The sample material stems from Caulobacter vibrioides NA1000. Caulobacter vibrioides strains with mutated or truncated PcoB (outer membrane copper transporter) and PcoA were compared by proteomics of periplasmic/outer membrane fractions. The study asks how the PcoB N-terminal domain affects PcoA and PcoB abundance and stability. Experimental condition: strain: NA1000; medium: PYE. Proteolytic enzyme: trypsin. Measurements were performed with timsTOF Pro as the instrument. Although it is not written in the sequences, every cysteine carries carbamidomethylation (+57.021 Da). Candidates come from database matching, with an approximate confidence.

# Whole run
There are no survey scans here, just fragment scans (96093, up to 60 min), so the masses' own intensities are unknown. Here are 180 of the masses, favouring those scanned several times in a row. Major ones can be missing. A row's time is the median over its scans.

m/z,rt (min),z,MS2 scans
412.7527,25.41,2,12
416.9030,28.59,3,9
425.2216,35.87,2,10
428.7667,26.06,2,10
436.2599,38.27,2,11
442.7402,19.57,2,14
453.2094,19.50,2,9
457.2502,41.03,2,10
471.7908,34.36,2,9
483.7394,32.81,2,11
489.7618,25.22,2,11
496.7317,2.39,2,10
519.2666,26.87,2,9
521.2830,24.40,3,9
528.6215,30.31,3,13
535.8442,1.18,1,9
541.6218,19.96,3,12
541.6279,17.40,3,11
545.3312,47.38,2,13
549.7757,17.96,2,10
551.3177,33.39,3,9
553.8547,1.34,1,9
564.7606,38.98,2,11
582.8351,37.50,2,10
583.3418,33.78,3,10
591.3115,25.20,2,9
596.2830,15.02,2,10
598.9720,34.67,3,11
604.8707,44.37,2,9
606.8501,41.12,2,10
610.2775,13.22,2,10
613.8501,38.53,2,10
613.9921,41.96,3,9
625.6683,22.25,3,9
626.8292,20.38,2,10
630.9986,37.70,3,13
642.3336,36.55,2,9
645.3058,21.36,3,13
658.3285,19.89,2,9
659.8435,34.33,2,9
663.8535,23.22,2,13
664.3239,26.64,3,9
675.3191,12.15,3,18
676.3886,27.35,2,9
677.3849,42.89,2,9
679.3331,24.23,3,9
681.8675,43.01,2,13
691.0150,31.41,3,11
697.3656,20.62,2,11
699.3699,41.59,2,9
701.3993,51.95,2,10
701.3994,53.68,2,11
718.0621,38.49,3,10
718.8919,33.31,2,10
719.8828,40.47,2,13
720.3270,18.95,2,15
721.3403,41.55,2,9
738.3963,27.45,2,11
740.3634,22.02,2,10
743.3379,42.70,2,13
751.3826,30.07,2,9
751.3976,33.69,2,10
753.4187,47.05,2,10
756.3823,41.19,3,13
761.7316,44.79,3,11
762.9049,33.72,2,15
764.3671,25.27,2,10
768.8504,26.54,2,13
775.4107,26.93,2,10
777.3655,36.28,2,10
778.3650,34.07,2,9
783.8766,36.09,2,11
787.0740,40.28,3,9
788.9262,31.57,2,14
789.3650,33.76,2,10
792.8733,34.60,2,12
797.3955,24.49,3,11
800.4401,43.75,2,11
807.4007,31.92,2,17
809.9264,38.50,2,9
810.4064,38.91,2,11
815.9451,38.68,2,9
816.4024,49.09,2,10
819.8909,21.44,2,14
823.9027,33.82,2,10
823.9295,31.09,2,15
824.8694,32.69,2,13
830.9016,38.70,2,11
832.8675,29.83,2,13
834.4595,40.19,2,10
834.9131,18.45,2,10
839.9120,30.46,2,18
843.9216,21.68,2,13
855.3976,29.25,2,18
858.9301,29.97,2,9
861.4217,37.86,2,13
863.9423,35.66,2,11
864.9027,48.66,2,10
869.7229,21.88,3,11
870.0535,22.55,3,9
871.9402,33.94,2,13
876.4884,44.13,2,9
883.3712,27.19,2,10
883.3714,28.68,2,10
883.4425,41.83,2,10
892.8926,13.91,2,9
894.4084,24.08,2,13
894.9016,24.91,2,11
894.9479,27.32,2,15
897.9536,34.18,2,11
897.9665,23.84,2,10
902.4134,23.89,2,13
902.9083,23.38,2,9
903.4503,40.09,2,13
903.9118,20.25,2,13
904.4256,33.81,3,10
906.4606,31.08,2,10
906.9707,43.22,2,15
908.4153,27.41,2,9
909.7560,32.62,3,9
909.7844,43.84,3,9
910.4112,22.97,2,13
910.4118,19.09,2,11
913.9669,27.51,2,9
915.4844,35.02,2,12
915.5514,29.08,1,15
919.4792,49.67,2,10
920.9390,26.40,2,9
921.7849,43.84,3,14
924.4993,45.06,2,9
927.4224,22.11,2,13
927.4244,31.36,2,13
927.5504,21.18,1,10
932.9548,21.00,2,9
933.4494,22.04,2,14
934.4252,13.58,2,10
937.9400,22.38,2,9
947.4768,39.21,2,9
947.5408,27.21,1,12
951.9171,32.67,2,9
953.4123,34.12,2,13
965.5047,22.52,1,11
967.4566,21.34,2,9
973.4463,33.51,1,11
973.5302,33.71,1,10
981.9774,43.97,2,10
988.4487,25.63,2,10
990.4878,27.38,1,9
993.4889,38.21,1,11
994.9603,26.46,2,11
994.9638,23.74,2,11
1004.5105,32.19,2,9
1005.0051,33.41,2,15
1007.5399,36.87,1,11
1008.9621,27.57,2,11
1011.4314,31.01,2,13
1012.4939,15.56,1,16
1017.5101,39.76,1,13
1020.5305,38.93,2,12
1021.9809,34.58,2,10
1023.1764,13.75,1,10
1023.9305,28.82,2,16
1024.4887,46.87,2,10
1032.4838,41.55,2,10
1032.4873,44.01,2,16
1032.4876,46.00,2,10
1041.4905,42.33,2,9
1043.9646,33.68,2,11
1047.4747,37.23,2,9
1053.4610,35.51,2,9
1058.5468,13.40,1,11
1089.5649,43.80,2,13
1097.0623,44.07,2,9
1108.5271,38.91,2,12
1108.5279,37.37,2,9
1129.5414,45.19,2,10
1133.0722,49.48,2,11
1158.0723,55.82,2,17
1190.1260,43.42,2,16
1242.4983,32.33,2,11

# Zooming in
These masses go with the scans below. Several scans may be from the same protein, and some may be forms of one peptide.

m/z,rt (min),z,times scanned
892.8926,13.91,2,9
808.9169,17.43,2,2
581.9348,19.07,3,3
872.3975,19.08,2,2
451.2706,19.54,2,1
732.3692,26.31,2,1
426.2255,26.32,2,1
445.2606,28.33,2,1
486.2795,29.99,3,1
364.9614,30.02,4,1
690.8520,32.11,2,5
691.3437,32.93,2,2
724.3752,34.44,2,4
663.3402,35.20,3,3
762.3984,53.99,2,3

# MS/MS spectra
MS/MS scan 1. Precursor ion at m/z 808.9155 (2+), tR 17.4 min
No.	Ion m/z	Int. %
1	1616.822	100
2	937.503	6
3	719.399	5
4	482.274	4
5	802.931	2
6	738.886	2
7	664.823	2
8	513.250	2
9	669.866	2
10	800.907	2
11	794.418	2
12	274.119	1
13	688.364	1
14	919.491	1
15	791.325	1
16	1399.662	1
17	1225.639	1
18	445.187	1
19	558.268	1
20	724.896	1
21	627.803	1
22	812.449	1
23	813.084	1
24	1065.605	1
Call: RLGVETEAAGDTAGAAK [0.60]; alternatively none of these [0.40]
From: prephenate dehydratase (CCNA_03028, A0A0H3CAK0), if the peptide is right
Assigned peaks: 1616.82 = precursor, 664.82 = b(14)++, 1399.66 = b(15), 627.80 = b(13)-NH3++

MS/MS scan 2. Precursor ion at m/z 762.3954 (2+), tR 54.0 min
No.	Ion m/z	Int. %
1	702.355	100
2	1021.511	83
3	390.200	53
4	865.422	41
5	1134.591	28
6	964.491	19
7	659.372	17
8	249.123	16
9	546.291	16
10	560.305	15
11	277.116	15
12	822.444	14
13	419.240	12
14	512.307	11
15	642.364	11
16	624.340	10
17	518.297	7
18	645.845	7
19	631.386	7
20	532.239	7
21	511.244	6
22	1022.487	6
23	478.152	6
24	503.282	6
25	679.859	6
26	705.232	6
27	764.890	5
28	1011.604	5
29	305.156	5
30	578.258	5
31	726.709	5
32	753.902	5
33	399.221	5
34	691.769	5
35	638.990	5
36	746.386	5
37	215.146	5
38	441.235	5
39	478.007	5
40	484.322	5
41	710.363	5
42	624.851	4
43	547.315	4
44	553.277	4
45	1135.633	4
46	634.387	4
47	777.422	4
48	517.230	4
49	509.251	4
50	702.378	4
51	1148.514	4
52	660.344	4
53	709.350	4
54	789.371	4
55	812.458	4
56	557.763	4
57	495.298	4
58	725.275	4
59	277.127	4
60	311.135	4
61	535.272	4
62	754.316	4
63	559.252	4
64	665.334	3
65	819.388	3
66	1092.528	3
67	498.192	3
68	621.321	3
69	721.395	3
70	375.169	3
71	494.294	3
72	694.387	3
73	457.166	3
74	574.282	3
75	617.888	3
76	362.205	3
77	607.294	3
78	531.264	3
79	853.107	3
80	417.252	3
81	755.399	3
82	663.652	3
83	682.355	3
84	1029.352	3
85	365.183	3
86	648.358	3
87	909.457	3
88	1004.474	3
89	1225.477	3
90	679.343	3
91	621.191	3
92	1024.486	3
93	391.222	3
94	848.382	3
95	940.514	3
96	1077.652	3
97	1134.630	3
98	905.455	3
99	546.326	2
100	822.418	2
Call: FEILGVYPADPFR [0.99]
From: prephenate dehydratase (CCNA_03028, A0A0H3CAK0)
Assigned peaks: 702.36 = y(6), 1021.51 = y(9), 390.20 = b(3), 865.42 = y(7), 1134.59 = y(10), 964.49 = y(8), 659.37 = b(6), 249.12 = a(2), 560.31 = b(5), 277.12 = b(2), 822.44 = b(7), 419.24 = y(3), 624.34 = y(11)++, 503.28 = b(4), 679.86 = y(12)-H2O++, 305.16 = y(2)-NH3, 362.21 = a(3), 1004.47 = y(9)-NH3, 848.38 = y(7)-NH3

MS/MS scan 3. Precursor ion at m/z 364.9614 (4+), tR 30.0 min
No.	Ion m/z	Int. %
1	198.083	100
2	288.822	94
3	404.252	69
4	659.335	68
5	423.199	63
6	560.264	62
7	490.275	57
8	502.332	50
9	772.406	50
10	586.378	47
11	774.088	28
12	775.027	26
Call: VADVHHLLPASGLK [0.60]; alternatively none of these [0.40]
From: prephenate dehydratase (CCNA_03028, A0A0H3CAK0), if the peptide is right
Assigned peaks: 404.25 = y(4), 659.34 = b(6), 423.20 = int ADVH, 772.41 = b(7)

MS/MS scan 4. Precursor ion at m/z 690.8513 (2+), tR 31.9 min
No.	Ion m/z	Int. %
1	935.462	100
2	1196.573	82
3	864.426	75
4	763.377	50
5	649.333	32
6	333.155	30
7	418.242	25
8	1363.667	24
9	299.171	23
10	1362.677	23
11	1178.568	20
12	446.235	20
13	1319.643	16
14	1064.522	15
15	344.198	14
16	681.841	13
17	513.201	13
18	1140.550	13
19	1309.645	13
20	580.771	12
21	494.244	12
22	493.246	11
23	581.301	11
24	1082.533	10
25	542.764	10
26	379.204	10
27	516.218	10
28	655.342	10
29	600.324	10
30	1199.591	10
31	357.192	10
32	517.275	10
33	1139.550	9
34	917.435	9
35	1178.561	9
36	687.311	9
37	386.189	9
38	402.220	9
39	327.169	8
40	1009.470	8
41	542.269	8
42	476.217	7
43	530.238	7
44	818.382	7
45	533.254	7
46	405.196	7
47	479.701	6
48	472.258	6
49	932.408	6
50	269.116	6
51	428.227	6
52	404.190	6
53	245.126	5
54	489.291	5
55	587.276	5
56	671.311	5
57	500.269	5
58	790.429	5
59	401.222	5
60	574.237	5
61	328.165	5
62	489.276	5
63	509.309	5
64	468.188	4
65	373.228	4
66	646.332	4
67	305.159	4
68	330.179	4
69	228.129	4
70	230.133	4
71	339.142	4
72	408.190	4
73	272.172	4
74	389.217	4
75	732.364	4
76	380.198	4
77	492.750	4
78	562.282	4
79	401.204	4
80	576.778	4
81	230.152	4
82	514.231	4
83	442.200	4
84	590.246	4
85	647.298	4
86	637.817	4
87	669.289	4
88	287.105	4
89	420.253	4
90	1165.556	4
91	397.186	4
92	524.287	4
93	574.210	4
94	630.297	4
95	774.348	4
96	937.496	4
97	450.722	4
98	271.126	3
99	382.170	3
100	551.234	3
Call: ALGGFATNGVNMTK [0.99]
From: prephenate dehydratase (CCNA_03028, A0A0H3CAK0)
Assigned peaks: 935.46 = y(9), 1196.57 = y(12), 864.43 = y(8), 763.38 = y(7), 649.33 = y(6), 333.16 = int GGFA, 418.24 = a(5), 299.17 = b(4), 446.24 = b(5), 1064.52 = y(10)-H2O, 681.84 = precursor-H2O++, 1140.55 = y(11) 13C, 1309.65 = y(13), 493.25 = y(4), 1082.53 = y(10), 379.20 = y(3), 655.34 = y(13)++, 600.32 = b(7)-H2O, 517.28 = b(6), 1139.55 = y(11), 1178.56 = y(12)-H2O, 476.22 = y(4)-NH3, 533.25 = y(10)-NH3++, 428.23 = b(5)-H2O, 646.33 = y(13)-H2O++, 732.36 = b(8), 230.15 = y(2)-H2O

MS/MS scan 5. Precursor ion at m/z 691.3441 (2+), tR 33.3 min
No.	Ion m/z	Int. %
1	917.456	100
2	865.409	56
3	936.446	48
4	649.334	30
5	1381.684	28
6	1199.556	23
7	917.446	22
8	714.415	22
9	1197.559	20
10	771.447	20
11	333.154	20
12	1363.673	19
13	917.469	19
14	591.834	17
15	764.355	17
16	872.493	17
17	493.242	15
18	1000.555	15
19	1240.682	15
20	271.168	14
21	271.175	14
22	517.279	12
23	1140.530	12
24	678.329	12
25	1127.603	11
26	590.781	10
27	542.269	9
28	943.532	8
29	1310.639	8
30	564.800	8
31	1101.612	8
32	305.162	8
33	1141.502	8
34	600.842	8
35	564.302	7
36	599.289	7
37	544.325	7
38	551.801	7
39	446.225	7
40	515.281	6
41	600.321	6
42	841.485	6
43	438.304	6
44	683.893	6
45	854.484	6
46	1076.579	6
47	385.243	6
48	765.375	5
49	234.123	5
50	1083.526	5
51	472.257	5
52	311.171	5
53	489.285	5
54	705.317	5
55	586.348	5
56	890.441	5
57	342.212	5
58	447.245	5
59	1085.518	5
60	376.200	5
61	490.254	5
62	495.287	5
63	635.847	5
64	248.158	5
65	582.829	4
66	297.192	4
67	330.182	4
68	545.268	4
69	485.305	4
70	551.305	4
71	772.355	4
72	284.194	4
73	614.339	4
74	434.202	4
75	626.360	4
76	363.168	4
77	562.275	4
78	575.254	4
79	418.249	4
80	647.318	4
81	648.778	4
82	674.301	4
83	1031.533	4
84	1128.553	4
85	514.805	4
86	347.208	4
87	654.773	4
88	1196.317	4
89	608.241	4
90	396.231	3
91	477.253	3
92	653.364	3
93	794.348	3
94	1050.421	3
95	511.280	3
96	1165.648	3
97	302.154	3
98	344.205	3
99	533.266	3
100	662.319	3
Against scan 4, this peptide measures about 0.99 Da heavier. The peaks in common include scan 4's b(6), y(4) and y(6). Shifted by that mass: scan 4's y(7) to 764.36, y(8) to 865.41, y(9) to 936.45, y(10) to 1083.53, y(11) to 1140.53.
Call: ALGGFATN[Deamidated]GVNMTK [0.99]
From: prephenate dehydratase (CCNA_03028, A0A0H3CAK0)
Assigned peaks: 865.41 = y(8), 936.45 = y(9), 649.33 = y(6), 1381.68 = precursor, 1197.56 = y(12), 333.15 = int GGFA, 764.36 = y(7), 493.24 = y(4), 517.28 = b(6), 1140.53 = y(11), 542.27 = y(10)++, 1310.64 = y(13), 599.29 = y(12)++, 600.32 = b(7)-H2O, 1083.53 = y(10), 489.29 = a(6), 248.16 = y(2), 772.36 = b(9)-H2O, 647.32 = y(13)-NH3++

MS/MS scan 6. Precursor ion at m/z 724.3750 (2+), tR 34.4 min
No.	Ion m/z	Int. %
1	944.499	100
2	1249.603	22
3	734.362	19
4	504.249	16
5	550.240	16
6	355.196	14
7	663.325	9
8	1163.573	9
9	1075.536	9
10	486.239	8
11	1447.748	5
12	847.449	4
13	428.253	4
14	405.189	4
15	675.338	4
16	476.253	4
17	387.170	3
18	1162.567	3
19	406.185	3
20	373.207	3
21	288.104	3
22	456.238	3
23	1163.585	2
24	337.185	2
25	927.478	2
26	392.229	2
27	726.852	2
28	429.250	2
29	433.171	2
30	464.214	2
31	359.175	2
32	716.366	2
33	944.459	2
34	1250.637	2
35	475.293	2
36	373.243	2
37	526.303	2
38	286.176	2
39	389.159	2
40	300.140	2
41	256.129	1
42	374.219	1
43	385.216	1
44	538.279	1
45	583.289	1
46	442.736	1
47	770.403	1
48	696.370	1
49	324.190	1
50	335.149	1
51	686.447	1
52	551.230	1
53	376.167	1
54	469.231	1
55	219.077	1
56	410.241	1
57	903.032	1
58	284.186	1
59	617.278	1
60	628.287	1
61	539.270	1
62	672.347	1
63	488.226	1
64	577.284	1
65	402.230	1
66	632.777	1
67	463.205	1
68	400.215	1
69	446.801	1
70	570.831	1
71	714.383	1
Call: VVSSMPIALSQCR [0.99]
From: prephenate dehydratase (CCNA_03028, A0A0H3CAK0)
Assigned peaks: 944.50 = y(8), 1249.60 = y(11), 734.36 = y(6), 504.25 = b(5), 550.24 = y(4), 355.20 = b(4)-H2O, 663.33 = y(5), 1075.54 = y(9), 486.24 = b(5)-H2O, 1447.75 = precursor, 847.45 = y(7), 476.25 = a(5), 1162.57 = y(10), 373.21 = b(4), 927.48 = y(8)-NH3, 359.18 = y(6)-NH3++, 286.18 = b(3), 538.28 = y(9)++, 583.29 = b(6)-H2O, 696.37 = b(7)-H2O, 335.15 = y(2), 463.21 = y(3), 714.38 = b(7)

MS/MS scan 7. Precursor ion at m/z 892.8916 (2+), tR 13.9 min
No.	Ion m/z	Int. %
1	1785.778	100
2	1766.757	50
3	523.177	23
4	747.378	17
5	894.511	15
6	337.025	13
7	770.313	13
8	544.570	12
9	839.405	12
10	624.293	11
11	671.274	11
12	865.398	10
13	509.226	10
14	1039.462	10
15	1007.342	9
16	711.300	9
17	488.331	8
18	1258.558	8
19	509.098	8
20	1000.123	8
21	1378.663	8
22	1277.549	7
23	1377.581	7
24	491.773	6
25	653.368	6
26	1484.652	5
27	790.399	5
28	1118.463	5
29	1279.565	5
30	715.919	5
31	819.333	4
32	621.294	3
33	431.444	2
Call: unassigned

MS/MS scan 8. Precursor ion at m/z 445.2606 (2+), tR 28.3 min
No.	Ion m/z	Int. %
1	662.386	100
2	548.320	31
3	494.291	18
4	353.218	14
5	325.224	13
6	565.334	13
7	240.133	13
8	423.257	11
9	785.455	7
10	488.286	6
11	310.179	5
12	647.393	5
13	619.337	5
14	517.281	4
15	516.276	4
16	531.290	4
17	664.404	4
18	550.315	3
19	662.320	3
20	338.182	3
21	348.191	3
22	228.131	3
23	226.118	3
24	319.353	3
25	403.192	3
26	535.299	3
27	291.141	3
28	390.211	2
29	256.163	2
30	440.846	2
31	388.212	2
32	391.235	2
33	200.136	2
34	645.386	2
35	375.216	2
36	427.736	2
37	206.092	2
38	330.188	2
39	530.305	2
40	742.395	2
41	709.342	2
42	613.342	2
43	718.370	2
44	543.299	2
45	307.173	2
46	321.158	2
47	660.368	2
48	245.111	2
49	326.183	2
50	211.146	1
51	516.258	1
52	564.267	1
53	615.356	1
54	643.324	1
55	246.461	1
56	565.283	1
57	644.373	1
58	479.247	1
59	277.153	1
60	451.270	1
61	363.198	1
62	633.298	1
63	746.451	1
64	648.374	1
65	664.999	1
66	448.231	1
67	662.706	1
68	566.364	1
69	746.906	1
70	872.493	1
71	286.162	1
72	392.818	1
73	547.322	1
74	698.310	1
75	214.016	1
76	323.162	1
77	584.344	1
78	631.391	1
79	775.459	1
Call: NLPAALYK [0.99]
From: prephenate dehydratase (CCNA_03028, A0A0H3CAK0)
Assigned peaks: 662.39 = y(6), 494.29 = y(4), 353.22 = int LPAA, 565.33 = y(5), 240.13 = int PAA, 423.26 = y(3), 310.18 = y(2), 516.28 = int PAALY, 348.19 = int ALY, 228.13 = b(2), 256.16 = int AAL, 200.14 = a(2), 307.17 = b(3)-H2O, 277.15 = int LY, 775.46 = y(7)

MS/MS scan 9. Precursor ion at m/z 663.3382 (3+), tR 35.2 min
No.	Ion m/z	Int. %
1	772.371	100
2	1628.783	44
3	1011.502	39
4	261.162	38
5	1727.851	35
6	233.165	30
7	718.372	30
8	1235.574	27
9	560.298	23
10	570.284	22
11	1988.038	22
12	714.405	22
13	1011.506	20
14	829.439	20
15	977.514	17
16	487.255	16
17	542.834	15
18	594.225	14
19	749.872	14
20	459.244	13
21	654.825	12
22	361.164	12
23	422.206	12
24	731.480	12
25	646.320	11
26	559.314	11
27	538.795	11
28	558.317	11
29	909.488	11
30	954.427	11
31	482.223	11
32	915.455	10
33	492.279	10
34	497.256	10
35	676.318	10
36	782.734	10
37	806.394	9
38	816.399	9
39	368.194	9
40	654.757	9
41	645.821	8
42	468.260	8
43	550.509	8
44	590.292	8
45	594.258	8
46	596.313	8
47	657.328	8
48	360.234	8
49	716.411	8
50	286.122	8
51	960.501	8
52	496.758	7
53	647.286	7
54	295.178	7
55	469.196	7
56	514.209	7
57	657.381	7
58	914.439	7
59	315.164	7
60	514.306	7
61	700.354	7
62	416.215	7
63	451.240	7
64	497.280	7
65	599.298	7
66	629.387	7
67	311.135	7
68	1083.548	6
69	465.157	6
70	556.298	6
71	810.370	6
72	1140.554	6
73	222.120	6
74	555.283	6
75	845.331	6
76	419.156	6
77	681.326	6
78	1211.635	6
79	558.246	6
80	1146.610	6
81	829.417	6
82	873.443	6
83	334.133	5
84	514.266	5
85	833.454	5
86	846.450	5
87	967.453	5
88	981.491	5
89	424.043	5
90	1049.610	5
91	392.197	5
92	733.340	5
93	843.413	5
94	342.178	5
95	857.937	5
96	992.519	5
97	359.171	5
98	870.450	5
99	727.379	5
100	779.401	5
Call: FLVMTADKAPAAPDFTHR [0.90]
From: prephenate dehydratase (CCNA_03028, A0A0H3CAK0)
Assigned peaks: 772.37 = y(6), 1628.78 = y(15), 1011.50 = y(9), 261.16 = b(2), 1727.85 = y(16), 233.17 = a(2), 560.30 = y(4), 977.51 = b(9), 654.83 = y(12)-NH3++, 422.21 = y(7)++, 497.26 = y(9)-H2O++, 806.39 = y(15)-NH3++, 657.33 = precursor-H2O+++, 360.23 = b(3), 960.50 = b(9)-NH3, 914.44 = y(8), 315.16 = int ADK, 416.22 = int TADK, 843.41 = y(7), 779.40 = b(15)-H2O++
Probably mixed in: EGFYDGVVFHR [z=2] - 459.24 = y(3), 558.32 = y(4), 657.38 = y(5), 714.41 = y(6), 829.44 = y(7)

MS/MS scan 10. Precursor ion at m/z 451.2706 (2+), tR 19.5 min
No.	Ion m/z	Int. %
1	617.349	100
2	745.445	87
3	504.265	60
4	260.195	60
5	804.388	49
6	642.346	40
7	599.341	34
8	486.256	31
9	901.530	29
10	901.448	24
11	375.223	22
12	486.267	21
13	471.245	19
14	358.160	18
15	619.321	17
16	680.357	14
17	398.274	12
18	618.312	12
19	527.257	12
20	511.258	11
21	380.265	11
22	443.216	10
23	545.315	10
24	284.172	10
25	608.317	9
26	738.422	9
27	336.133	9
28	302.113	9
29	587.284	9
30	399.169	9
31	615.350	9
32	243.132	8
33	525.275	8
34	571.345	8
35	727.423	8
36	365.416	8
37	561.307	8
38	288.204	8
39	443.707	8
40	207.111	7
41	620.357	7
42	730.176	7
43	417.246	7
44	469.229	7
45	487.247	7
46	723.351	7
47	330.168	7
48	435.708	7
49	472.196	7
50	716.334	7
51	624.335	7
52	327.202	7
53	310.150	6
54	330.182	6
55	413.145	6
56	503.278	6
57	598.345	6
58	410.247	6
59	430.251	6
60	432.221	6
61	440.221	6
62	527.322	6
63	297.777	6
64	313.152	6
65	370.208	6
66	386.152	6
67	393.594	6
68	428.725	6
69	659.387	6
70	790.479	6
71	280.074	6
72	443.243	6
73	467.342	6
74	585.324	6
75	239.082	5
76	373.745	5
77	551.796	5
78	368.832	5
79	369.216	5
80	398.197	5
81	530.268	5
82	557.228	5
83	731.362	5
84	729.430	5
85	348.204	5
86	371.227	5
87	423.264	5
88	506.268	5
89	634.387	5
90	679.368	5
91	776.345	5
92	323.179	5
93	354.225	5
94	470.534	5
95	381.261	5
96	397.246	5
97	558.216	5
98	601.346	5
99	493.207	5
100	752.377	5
Call: GVKLEDIK [0.99]
From: prephenate dehydratase (CCNA_03028, A0A0H3CAK0)
Assigned peaks: 617.35 = y(5), 745.45 = y(6), 504.27 = y(4), 260.20 = y(2), 642.35 = b(6), 599.34 = y(5)-H2O, 486.26 = y(4)-H2O, 901.53 = precursor, 375.22 = y(3), 471.25 = int LEDI, 358.16 = int LED, 398.27 = b(4), 380.27 = b(4)-H2O, 243.13 = int LE, 624.34 = b(6)-H2O, 527.32 = b(5), 369.22 = b(7)-H2O++, 371.23 = int KLE

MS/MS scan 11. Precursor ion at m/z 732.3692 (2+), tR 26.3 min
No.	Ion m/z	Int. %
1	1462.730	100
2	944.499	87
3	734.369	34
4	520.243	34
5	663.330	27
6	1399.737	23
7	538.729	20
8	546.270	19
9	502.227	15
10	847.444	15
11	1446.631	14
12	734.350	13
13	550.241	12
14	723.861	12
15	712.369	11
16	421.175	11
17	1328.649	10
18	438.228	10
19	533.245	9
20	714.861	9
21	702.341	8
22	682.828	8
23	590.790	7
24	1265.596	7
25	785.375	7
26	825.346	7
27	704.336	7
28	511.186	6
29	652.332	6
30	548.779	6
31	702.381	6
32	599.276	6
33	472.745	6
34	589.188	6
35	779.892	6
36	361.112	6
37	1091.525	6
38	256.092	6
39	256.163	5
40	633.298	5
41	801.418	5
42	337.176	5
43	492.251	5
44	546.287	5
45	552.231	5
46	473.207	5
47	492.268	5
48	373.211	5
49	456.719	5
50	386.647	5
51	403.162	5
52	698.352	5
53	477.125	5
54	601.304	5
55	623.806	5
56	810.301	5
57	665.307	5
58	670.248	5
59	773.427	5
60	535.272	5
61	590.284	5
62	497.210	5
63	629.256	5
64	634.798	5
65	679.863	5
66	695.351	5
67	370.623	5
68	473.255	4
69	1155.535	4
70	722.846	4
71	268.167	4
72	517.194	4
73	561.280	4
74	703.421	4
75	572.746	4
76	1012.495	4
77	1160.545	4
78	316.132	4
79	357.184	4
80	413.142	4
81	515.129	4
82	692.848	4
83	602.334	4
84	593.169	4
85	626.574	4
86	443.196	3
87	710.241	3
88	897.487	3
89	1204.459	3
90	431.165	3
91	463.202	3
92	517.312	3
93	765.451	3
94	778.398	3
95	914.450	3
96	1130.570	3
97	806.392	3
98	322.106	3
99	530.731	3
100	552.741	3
Relative to scan 6, this peptide measures about 15.99 Da heavier. Recurring here: scan 6's b(4), y(3), y(4), y(5), y(6), y(7) and y(8). Moved by the same mass, divided by the ion's charge: that scan's b(5) to 520.24, y(9) to 1091.53, y(9)++ to 546.27, y(11) to 1265.60.
Call: VVSSM[Oxidation]PIALSQCR [0.99]
From: prephenate dehydratase (CCNA_03028, A0A0H3CAK0)
Assigned peaks: 944.50 = y(8), 734.37 = y(6), 520.24 = b(5), 663.33 = y(5), 546.27 = y(9)++, 502.23 = b(5)-H2O, 847.44 = y(7), 550.24 = y(4), 723.86 = precursor-NH3++, 712.37 = b(7)-H2O, 421.18 = int VSSM[Oxidation], 682.83 = y(12)++, 1265.60 = y(11), 599.28 = b(6)-H2O, 472.75 = y(8)++, 1091.53 = y(9), 633.30 = y(11)++, 801.42 = b(8), 492.25 = a(5), 373.21 = b(4), 601.30 = y(11)-CH4SO++, 268.17 = b(3)-H2O, 1160.55 = y(10)-H2O, 463.20 = y(3), 322.11 = int SSM[Oxidation]

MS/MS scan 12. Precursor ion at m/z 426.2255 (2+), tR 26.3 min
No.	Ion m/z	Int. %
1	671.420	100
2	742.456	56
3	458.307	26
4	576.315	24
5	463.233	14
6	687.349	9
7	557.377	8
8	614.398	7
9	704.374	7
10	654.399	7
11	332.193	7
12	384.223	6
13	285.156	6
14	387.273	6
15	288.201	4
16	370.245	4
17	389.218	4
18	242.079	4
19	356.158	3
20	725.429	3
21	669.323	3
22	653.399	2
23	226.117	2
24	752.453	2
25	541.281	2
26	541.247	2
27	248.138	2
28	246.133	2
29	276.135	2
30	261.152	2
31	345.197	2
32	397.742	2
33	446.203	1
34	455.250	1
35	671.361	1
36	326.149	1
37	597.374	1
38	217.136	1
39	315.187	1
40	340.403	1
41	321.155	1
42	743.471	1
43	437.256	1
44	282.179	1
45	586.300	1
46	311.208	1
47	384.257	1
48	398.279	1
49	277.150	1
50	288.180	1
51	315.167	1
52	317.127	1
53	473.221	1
Call: FQLMANK [0.99]
From: prephenate dehydratase (CCNA_03028, A0A0H3CAK0)
Assigned peaks: 576.32 = y(5), 463.23 = y(4), 687.35 = y(6)-NH3, 704.37 = y(6), 332.19 = y(3), 389.22 = b(3), 248.14 = a(2), 276.14 = b(2), 261.15 = y(2), 446.20 = y(4)-NH3, 315.17 = y(3)-NH3, 317.13 = int MAN

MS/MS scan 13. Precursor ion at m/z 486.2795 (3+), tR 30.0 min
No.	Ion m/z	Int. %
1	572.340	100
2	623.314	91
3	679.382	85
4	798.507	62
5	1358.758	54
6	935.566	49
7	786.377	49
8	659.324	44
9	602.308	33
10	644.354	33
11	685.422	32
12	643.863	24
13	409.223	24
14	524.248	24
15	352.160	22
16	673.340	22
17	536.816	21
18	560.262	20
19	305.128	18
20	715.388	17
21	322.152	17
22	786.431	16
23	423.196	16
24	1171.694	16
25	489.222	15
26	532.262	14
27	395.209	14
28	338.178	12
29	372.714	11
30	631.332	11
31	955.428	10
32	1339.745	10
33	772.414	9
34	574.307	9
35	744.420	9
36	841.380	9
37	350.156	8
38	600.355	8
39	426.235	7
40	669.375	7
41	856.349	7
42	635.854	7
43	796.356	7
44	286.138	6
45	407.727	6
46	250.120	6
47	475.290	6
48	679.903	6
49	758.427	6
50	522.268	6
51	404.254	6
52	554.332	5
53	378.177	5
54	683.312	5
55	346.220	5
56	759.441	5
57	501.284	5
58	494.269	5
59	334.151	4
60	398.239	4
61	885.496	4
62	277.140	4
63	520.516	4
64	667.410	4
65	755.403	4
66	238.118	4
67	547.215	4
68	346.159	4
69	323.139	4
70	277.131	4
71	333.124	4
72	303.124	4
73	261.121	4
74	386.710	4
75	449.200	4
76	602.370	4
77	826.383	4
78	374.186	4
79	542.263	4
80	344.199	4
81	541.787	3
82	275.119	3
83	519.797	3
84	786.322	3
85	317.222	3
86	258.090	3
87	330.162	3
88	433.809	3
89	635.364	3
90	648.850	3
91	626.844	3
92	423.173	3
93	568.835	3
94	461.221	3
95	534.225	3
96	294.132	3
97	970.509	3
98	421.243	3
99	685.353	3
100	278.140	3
Call: VADVHHLLPASGLK [0.99]
From: prephenate dehydratase (CCNA_03028, A0A0H3CAK0)
Assigned peaks: 572.34 = y(6), 679.38 = y(13)++, 798.51 = y(8), 935.57 = y(9), 659.32 = b(6), 685.42 = y(7), 643.86 = y(12)++, 352.16 = int DVH, 536.82 = y(10)++, 423.20 = int ADVH, 1171.69 = y(11), 489.22 = int DVHH, 631.33 = a(6), 1339.75 = y(13)-H2O, 772.41 = b(7), 426.24 = int PASGL, 286.14 = b(3), 475.29 = y(5), 522.27 = b(5), 404.25 = y(4), 554.33 = y(6)-H2O, 494.27 = a(5), 885.50 = b(8), 667.41 = y(7)-H2O, 386.71 = b(7)++, 317.22 = y(3), 330.16 = b(6)++

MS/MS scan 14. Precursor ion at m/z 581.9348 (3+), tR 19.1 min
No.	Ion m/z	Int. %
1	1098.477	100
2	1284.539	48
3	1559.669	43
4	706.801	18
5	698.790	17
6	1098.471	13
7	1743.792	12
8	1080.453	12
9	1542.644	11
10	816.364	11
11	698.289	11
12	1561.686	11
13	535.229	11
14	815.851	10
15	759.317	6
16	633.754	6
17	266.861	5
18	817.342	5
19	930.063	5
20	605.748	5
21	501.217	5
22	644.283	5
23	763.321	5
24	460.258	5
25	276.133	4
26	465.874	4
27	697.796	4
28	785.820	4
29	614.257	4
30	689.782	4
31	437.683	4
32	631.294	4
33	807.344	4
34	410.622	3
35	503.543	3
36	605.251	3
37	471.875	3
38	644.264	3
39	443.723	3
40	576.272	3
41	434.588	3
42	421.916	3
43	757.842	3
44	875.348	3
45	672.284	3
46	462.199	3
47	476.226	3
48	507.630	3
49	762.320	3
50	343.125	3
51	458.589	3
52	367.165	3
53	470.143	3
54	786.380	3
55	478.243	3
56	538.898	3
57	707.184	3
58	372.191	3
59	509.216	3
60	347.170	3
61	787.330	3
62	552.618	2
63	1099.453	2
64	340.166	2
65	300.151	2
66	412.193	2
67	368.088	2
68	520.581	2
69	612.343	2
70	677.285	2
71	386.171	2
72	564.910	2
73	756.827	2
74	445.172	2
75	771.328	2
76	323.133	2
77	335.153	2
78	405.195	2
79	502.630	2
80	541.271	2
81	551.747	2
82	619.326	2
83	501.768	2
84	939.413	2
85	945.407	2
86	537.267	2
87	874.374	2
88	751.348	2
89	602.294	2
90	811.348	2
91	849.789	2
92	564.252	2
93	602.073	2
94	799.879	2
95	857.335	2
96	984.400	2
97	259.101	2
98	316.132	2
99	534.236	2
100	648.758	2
Call: IAFQGEPGANSHEACR [0.99]
From: prephenate dehydratase (CCNA_03028, A0A0H3CAK0)
Assigned peaks: 1098.48 = y(10), 1284.54 = y(12), 1559.67 = y(14), 706.80 = y(13)++, 698.79 = y(13)-NH3++ 13C, 1743.79 = precursor, 1080.45 = y(10)-H2O, 1542.64 = y(14)-NH3, 698.29 = y(13)-NH3++, 535.23 = y(4), 815.85 = y(15)++, 759.32 = y(6), 605.75 = y(11)-NH3++, 501.22 = y(9)++, 460.26 = b(4), 276.13 = int FQ, 697.80 = y(13)-H2O++, 614.26 = y(11)++, 807.34 = y(15)-NH3++, 605.25 = y(11)-H2O++, 672.28 = y(5), 462.20 = int FQGE, 347.17 = int AFQ, 771.33 = y(14)-H2O++, 335.15 = y(2), 564.25 = int PGANSH, 984.40 = y(9)-NH3

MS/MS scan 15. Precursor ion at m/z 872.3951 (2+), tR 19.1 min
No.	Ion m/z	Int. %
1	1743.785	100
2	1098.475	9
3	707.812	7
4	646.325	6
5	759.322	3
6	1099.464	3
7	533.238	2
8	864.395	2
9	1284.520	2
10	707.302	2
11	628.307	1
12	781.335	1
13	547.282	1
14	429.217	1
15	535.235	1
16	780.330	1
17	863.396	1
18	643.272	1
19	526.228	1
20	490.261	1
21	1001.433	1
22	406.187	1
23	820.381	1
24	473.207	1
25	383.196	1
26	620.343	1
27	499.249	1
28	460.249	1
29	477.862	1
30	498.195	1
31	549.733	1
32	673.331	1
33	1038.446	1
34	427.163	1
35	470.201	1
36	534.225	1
Same neutral mass as scan 14, at another charge and at about the same time. The peaks in common include that scan's b(4), y(4), y(6), y(10) and y(12).
Call: IAFQGEPGANSHEACR [0.90]
From: prephenate dehydratase (CCNA_03028, A0A0H3CAK0)
Assigned peaks: 1743.79 = precursor, 1098.48 = y(10), 646.33 = b(6), 759.32 = y(6), 1284.52 = y(12), 628.31 = b(6)-H2O, 535.24 = y(4), 780.33 = y(14)++, 863.40 = precursor-H2O++, 1001.43 = y(9), 406.19 = y(3), 460.25 = b(4), 549.73 = y(10)++

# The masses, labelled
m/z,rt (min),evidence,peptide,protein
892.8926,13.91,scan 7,unlabelled,-
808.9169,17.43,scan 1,RLGVETEAAGDTAGAAK (uncertain),"prephenate dehydratase (A0A0H3CAK0), if the peptide is right"
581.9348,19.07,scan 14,IAFQGEPGANSHEACR,prephenate dehydratase (A0A0H3CAK0)
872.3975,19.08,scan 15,IAFQGEPGANSHEACR,prephenate dehydratase (A0A0H3CAK0)
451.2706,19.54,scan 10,GVKLEDIK,prephenate dehydratase (A0A0H3CAK0)
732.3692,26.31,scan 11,VVSSM[Oxidation]PIALSQCR,prephenate dehydratase (A0A0H3CAK0)
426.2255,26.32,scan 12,FQLMANK,prephenate dehydratase (A0A0H3CAK0)
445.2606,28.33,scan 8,NLPAALYK,prephenate dehydratase (A0A0H3CAK0)
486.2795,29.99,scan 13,VADVHHLLPASGLK,prephenate dehydratase (A0A0H3CAK0)
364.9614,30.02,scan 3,VADVHHLLPASGLK (uncertain),"prephenate dehydratase (A0A0H3CAK0), if the peptide is right"
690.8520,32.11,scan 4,ALGGFATNGVNMTK,prephenate dehydratase (A0A0H3CAK0)
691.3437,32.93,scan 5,ALGGFATN[Deamidated]GVNMTK,prephenate dehydratase (A0A0H3CAK0)
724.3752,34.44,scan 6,VVSSMPIALSQCR,prephenate dehydratase (A0A0H3CAK0)
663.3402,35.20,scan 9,FLVMTADKAPAAPDFTHR,prephenate dehydratase (A0A0H3CAK0)
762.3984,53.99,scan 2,FEILGVYPADPFR,prephenate dehydratase (A0A0H3CAK0)

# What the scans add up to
- Scans 2, 4, 5, 6, 8, 9, 10, 11, 12, 13, 14 and 15: 9 peptides of prephenate dehydratase (CCNA_03028, A0A0H3CAK0). These scans cover residues 7-22, 63-76, 87-114, 176-193, 204-225 and 267-279 of its 283 residues. Scans 1 and 3 may belong here too.